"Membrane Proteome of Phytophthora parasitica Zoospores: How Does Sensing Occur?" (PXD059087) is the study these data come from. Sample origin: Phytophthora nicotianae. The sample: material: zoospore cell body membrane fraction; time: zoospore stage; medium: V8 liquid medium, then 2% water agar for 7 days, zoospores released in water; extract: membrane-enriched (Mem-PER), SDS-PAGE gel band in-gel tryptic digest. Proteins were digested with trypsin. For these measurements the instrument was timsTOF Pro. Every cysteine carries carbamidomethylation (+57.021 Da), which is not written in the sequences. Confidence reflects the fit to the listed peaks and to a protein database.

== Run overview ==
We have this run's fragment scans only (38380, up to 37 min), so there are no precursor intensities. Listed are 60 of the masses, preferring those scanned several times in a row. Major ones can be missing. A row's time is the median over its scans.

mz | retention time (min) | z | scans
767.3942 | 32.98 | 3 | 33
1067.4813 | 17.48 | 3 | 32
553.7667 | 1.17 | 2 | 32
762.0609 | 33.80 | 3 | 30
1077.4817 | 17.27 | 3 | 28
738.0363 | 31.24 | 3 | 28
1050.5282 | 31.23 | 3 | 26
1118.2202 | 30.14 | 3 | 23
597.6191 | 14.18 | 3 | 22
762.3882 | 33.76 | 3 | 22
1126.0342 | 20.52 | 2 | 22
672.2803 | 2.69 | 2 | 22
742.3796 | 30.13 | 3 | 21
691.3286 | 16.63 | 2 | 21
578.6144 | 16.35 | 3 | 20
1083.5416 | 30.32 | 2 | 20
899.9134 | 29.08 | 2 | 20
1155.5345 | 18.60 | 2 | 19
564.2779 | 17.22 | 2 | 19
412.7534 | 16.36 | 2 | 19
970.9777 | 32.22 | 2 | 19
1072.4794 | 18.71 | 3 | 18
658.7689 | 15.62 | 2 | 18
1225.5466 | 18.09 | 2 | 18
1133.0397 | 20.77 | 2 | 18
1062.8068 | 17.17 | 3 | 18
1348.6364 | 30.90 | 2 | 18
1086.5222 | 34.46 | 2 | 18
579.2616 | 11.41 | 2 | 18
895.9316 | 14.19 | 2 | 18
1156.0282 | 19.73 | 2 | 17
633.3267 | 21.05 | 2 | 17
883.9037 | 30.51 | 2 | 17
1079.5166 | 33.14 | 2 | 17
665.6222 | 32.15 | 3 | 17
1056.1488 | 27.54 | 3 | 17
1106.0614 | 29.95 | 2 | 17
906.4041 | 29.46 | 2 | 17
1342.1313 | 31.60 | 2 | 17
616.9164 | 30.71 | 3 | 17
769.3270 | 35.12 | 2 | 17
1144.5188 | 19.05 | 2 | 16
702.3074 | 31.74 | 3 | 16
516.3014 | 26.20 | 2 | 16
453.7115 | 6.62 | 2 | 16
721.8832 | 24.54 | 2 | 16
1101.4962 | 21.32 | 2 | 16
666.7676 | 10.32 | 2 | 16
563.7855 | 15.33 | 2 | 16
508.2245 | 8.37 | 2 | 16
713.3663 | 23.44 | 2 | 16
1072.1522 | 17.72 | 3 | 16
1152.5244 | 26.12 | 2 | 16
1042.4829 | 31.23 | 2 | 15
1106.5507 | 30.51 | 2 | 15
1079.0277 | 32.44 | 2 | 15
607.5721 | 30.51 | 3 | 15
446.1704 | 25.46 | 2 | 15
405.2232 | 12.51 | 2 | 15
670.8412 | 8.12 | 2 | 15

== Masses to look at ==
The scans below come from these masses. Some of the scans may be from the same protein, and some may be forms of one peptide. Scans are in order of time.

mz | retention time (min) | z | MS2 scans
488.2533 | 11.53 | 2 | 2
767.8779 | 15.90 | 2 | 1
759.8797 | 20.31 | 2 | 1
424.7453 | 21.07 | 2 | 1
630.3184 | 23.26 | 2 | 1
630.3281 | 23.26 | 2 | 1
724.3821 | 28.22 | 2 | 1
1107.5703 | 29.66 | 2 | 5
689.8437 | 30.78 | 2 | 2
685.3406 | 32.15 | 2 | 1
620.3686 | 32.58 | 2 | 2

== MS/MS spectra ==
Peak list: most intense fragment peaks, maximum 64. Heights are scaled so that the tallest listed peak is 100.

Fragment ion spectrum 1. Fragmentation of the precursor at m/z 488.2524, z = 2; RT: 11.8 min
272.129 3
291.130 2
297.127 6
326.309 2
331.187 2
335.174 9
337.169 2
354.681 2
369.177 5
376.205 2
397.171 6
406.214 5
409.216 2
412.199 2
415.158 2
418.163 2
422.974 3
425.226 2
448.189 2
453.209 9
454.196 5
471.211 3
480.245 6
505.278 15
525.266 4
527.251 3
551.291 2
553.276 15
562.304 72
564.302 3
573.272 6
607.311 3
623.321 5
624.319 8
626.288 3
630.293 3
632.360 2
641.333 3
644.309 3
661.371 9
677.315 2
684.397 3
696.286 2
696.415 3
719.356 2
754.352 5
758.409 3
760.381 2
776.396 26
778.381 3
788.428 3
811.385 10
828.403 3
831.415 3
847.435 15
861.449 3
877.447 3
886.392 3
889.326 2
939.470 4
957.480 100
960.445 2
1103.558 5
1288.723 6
Possible peptides:
* QADVGVAMGK (prob. 99%)
Source protein: Cation-transporting P-type ATPase N-terminal domain-containing protein (L917_19802, W2K3C8)
Fragment ions: 335.17 y_3; 406.21 y_4; 505.28 y_5; 562.30 y_6; 661.37 y_7; 331.19 y_7^2; 776.40 y_8; 847.44 y_9; 471.21 b_5; 641.33 b_7; 397.17 b_4-17; 453.21 b_5-18; 454.20 b_5-17; 623.32 b_7-18; 754.35 b_8-18; 811.39 b_9-18

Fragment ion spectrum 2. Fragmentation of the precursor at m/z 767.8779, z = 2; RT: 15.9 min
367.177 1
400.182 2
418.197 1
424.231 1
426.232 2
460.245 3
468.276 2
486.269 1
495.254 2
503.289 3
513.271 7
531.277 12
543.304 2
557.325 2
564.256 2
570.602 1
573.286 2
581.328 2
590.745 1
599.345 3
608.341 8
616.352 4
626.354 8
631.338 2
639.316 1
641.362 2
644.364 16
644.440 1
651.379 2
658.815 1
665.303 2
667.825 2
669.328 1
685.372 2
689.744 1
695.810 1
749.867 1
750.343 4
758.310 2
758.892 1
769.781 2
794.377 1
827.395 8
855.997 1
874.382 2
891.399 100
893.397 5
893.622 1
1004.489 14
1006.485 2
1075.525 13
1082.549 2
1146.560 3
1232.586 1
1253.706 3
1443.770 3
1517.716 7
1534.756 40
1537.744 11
Possible peptides:
* LSTSAALPETNM[+15.9949]QR (prob. 99%)
Source protein: Cation-transporting P-type ATPase N-terminal domain-containing protein (L917_19802, W2K3C8)
Fragment ions: 564.26 y_4; 665.30 y_5; 891.40 y_7; 1004.49 y_8; 1075.53 y_9; 1146.56 y_10; 667.83 y_12^2; 460.25 b_5; 531.28 b_6; 644.36 b_7; 1232.59 b_12; 874.38 y_7-17; 658.82 y_12-18^2; 513.27 b_6-18; 626.35 b_7-18; 1534.76 prec

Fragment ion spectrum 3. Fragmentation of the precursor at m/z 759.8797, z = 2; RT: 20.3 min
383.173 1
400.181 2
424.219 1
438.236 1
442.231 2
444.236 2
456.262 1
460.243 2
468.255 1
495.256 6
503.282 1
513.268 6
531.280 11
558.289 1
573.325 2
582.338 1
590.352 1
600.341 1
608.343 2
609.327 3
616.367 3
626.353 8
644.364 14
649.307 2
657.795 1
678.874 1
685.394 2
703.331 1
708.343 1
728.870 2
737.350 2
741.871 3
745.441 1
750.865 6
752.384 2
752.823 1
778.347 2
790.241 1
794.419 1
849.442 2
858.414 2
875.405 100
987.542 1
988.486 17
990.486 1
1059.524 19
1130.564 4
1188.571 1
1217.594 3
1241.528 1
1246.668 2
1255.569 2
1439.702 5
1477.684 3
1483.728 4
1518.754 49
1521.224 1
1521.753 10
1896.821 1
Compared with scan 2, this peptide measures about 16.00 Da lighter. Shared peaks include that scan's b_5, b_6 and b_7. Moved by the same mass: that scan's y_5 to 649.31, y_7 to 875.41, y_8 to 988.49, y_9 to 1059.52, y_10 to 1130.56.
Possible peptides:
* LSTSAALPETNMQR (prob. 99%)
Source protein: Cation-transporting P-type ATPase N-terminal domain-containing protein (L917_19802, W2K3C8)
Fragment ions: 649.31 y_5; 778.35 y_6; 875.41 y_7; 988.49 y_8; 1059.52 y_9; 1130.56 y_10; 1217.59 y_11; 703.33 y_13^2; 460.24 b_5; 531.28 b_6; 644.36 b_7; 442.23 b_5-18; 513.27 b_6-18; 626.35 b_7-18; 503.28 a_6; 616.37 a_7; 1518.75 prec

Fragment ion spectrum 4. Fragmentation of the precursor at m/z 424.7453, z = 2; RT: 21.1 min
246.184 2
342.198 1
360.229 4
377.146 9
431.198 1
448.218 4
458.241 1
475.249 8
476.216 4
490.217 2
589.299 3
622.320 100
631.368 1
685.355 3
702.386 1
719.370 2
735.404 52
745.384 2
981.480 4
Possible peptides:
* IIFDNVK (prob. 98%)
Source protein: Cation-transporting P-type ATPase N-terminal domain-containing protein (L917_19802, W2K3C8)
Fragment ions: 246.18 y_2; 360.23 y_3; 475.25 y_4; 622.32 y_5; 735.40 y_6; 702.39 b_6; 685.36 b_6-17; 377.15 FDN internal; 476.22 FDNV internal

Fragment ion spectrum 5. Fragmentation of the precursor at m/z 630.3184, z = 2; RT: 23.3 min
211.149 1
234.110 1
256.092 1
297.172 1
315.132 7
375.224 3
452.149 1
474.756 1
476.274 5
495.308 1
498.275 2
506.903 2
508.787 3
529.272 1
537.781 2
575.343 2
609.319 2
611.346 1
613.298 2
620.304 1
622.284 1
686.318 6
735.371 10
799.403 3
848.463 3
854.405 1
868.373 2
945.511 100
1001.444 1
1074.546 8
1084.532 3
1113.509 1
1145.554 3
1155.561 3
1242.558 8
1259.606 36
Possible peptides:
* NAEPLCVTDIK (prob. 99%)
Source protein: Cation-transporting P-type ATPase N-terminal domain-containing protein (L917_19802, W2K3C8)
Fragment ions: 375.22 y_3; 476.27 y_4; 575.34 y_5; 735.37 y_6; 848.46 y_7; 945.51 y_8; 1074.55 y_9; 537.78 y_9^2; 315.13 b_3; 1113.51 b_10; 529.27 y_9-17^2; 686.32 PLCVTD internal

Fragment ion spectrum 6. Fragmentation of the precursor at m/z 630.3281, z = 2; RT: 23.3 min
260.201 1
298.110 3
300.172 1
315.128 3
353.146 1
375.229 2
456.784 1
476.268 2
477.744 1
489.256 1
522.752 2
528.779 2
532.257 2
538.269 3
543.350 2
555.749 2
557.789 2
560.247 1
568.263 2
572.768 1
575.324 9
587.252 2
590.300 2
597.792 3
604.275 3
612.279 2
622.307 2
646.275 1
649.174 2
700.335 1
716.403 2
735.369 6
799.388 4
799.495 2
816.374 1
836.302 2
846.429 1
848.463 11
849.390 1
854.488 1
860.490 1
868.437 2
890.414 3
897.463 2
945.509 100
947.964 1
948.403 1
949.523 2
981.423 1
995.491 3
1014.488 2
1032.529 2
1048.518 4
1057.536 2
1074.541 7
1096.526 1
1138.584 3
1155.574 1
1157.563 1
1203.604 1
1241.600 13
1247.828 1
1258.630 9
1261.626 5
Same precursor as scan 5 and at about the same time. The peaks in common include scan 5's b_3, y_3, y_4, y_6, y_7, y_8 and y_9.
Possible peptides:
* NAEPLCVTDIK (prob. 90%)
Source protein: Cation-transporting P-type ATPase N-terminal domain-containing protein (L917_19802, W2K3C8)
Fragment ions: 260.20 y_2; 375.23 y_3; 476.27 y_4; 735.37 y_6; 848.46 y_7; 945.51 y_8; 1074.54 y_9; 315.13 b_3; 1057.54 y_9-17; 528.78 y_9-18^2

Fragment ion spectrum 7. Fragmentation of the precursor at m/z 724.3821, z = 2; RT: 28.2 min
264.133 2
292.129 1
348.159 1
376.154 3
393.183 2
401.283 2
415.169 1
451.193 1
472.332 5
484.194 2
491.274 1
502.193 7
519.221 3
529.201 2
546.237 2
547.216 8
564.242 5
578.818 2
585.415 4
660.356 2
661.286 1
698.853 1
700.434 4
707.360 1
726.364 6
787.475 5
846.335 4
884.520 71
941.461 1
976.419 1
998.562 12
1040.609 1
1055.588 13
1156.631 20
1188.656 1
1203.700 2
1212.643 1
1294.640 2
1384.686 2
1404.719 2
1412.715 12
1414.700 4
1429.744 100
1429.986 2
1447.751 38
Possible peptides:
* QYTGNPSDIALLR (prob. 99%)
Source protein: Cation-transporting P-type ATPase N-terminal domain-containing protein (L917_19802, W2K3C8)
Fragment ions: 401.28 y_3; 472.33 y_4; 585.42 y_5; 700.43 y_6; 787.48 y_7; 884.52 y_8; 998.56 y_9; 1055.59 y_10; 1156.63 y_11; 578.82 y_11^2; 660.36 y_12^2; 292.13 b_2; 393.18 b_3; 564.24 b_5; 661.29 b_6; 976.42 b_9; 491.27 y_9-17^2; 376.15 b_3-17; 546.24 b_5-18; 547.22 b_5-17; 846.34 b_8-17; 264.13 a_2; 1447.75 prec

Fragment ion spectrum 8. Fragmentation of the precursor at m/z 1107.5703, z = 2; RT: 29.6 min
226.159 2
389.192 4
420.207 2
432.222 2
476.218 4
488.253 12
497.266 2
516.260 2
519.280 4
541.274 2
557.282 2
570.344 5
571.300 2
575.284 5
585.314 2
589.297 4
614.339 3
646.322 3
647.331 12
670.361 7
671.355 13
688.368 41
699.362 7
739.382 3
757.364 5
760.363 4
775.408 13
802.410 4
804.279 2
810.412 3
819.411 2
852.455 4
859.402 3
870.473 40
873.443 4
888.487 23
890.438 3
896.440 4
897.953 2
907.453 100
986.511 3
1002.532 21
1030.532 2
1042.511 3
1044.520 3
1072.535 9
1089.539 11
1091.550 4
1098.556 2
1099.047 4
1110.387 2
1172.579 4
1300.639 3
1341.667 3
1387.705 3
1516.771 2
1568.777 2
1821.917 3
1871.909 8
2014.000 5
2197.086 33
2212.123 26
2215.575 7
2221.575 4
Possible peptides:
* ISAANLEQSQGLELNDVGEAR (prob. 90%)
Source protein: Cation-transporting P-type ATPase N-terminal domain-containing protein (L917_19802, W2K3C8)
Fragment ions: 432.22 y_4; 646.32 y_6; 760.36 y_7; 873.44 y_8; 1172.58 y_11; 1300.64 y_12; 1387.71 y_13; 1871.91 y_17; 2014.00 y_19; 699.36 b_7; 1042.51 b_10; 1341.67 b_13; 1568.78 b_15; 810.41 b_8-17; 896.44 b_9-18; 1821.92 b_18-18; 1098.56 prec-18^2; 1099.05 prec-17^2

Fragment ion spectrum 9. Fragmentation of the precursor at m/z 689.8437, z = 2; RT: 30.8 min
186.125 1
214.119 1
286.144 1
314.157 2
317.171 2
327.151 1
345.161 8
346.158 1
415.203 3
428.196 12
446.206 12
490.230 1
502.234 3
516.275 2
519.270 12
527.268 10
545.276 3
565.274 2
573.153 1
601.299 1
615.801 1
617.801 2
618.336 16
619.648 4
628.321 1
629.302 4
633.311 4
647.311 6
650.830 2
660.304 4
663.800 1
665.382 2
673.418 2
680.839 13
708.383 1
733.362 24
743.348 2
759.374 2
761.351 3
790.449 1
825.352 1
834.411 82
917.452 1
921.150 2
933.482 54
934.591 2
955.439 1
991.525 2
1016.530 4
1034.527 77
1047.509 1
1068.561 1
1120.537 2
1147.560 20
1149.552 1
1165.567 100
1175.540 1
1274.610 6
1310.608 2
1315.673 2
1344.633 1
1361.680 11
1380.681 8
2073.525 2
Possible peptides:
* NVMTVTDVWTGR (prob. 99%)
Source protein: Cation-transporting P-type ATPase N-terminal domain-containing protein (L917_19802, W2K3C8)
Fragment ions: 519.27 y_4; 618.34 y_5; 733.36 y_6; 834.41 y_7; 933.48 y_8; 1034.53 y_9; 1165.57 y_10; 214.12 b_2; 345.16 b_3; 446.21 b_4; 545.28 b_5; 761.35 b_7; 327.15 b_3-18; 428.20 b_4-18; 527.27 b_5-18; 629.30 b_6-17; 743.35 b_7-18; 186.13 a_2; 680.84 prec-18^2; 502.23 TDVW internal

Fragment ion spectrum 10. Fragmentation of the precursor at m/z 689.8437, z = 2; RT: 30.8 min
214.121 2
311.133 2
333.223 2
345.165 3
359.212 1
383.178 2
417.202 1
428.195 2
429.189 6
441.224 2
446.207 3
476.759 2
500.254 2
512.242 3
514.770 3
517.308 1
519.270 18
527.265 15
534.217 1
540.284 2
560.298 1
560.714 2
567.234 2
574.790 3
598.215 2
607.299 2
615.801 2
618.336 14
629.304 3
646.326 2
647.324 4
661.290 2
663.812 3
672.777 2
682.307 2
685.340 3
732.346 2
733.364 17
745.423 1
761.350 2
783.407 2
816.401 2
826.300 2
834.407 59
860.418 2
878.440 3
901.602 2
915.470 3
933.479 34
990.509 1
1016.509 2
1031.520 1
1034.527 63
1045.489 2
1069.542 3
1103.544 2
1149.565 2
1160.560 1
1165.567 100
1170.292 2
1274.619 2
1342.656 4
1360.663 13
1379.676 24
Same precursor as scan 9 and at about the same time. The peaks in common include that scan's b_7, y_4, y_5, y_6, y_7, y_8, y_9 and y_10.
Possible peptides:
* NVMTVTDVWTGR (prob. 99%)
Source protein: Cation-transporting P-type ATPase N-terminal domain-containing protein (L917_19802, W2K3C8)
Fragment ions: 519.27 y_4; 618.34 y_5; 733.36 y_6; 834.41 y_7; 933.48 y_8; 1034.53 y_9; 1165.57 y_10; 214.12 b_2; 446.21 b_4; 646.33 b_6; 761.35 b_7; 860.42 b_8; 816.40 y_7-18; 915.47 y_8-18; 1016.51 y_9-18; 428.20 b_4-18; 527.27 b_5-18

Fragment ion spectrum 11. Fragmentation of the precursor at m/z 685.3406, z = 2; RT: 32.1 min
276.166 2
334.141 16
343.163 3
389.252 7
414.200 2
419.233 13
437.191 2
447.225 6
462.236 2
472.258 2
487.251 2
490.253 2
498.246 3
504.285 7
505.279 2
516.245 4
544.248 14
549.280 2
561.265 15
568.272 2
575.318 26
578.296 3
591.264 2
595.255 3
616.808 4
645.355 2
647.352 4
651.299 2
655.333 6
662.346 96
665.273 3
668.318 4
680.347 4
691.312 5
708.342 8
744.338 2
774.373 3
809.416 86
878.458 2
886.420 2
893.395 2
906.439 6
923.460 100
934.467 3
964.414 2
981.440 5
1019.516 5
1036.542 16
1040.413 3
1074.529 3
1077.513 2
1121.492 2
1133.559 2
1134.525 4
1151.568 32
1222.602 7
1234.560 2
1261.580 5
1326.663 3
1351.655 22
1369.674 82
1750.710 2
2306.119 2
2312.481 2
Possible peptides:
* FADLNFSADITR (prob. 99%)
Source protein: Cation-transporting P-type ATPase N-terminal domain-containing protein (L917_19802, W2K3C8)
Fragment ions: 276.17 y_2; 389.25 y_3; 504.29 y_4; 575.32 y_5; 662.35 y_6; 809.42 y_7; 923.46 y_8; 462.24 y_8^2; 1036.54 y_9; 1151.57 y_10; 1222.60 y_11; 334.14 b_3; 447.23 b_4; 561.27 b_5; 708.34 b_6; 981.44 b_9; 487.25 y_4-17; 906.44 y_8-17; 1019.52 y_9-17; 1133.56 y_10-18; 1134.53 y_10-17; 544.25 b_5-17; 691.31 b_6-17; 964.41 b_9-17; 419.23 a_4; 1369.67 prec; 343.16 DLN internal; 414.20 ADLN internal

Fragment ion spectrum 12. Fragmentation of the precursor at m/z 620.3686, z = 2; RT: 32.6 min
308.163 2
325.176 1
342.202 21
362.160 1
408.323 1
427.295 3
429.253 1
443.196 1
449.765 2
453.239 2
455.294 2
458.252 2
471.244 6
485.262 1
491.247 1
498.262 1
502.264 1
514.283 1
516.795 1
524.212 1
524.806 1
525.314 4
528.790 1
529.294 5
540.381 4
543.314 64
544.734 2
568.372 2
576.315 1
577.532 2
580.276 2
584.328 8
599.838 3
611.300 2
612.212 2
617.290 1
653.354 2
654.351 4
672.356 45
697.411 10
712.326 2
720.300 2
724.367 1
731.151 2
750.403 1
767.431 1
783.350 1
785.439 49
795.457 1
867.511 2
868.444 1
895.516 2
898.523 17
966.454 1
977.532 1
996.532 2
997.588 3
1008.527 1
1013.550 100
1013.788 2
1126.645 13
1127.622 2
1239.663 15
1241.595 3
Possible peptides:
* ILDLLEPPTTK (prob. 99%)
Source protein: Cation-transporting P-type ATPase N-terminal domain-containing protein (L917_19802, W2K3C8)
Fragment ions: 543.31 y_5; 672.36 y_6; 785.44 y_7; 898.52 y_8; 449.77 y_8^2; 1013.55 y_9; 342.20 b_3; 568.37 b_5; 697.41 b_6; 654.35 y_6-18; 767.43 y_7-18; 996.53 y_9-17; 471.24 DLLE internal

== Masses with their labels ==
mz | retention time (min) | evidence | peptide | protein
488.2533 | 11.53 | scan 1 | QADVGVAMGK | Cation-transporting P-type ATPase N-terminal domain-containing protein (W2K3C8)
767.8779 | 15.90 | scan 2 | LSTSAALPETNM[+15.9949]QR | Cation-transporting P-type ATPase N-terminal domain-containing protein (W2K3C8)
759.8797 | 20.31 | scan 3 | LSTSAALPETNMQR | Cation-transporting P-type ATPase N-terminal domain-containing protein (W2K3C8)
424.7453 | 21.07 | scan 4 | IIFDNVK | Cation-transporting P-type ATPase N-terminal domain-containing protein (W2K3C8)
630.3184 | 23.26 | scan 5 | NAEPLCVTDIK | Cation-transporting P-type ATPase N-terminal domain-containing protein (W2K3C8)
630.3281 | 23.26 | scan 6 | NAEPLCVTDIK | Cation-transporting P-type ATPase N-terminal domain-containing protein (W2K3C8)
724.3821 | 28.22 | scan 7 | QYTGNPSDIALLR | Cation-transporting P-type ATPase N-terminal domain-containing protein (W2K3C8)
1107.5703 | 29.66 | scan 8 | ISAANLEQSQGLELNDVGEAR | Cation-transporting P-type ATPase N-terminal domain-containing protein (W2K3C8)
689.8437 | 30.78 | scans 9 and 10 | NVMTVTDVWTGR | Cation-transporting P-type ATPase N-terminal domain-containing protein (W2K3C8)
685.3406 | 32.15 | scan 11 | FADLNFSADITR | Cation-transporting P-type ATPase N-terminal domain-containing protein (W2K3C8)
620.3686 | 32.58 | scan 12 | ILDLLEPPTTK | Cation-transporting P-type ATPase N-terminal domain-containing protein (W2K3C8)

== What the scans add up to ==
- Scans 1, 2, 3, 4, 5, 6, 7, 8, 9, 10, 11 and 12: 9 peptides of Cation-transporting P-type ATPase N-terminal domain-containing protein (L917_19802, W2K3C8). These scans cover residues 60-80, 278-291, 392-403, 496-520, 688-698, 776-785, 816-822 and 943-953 of its 1076 residues.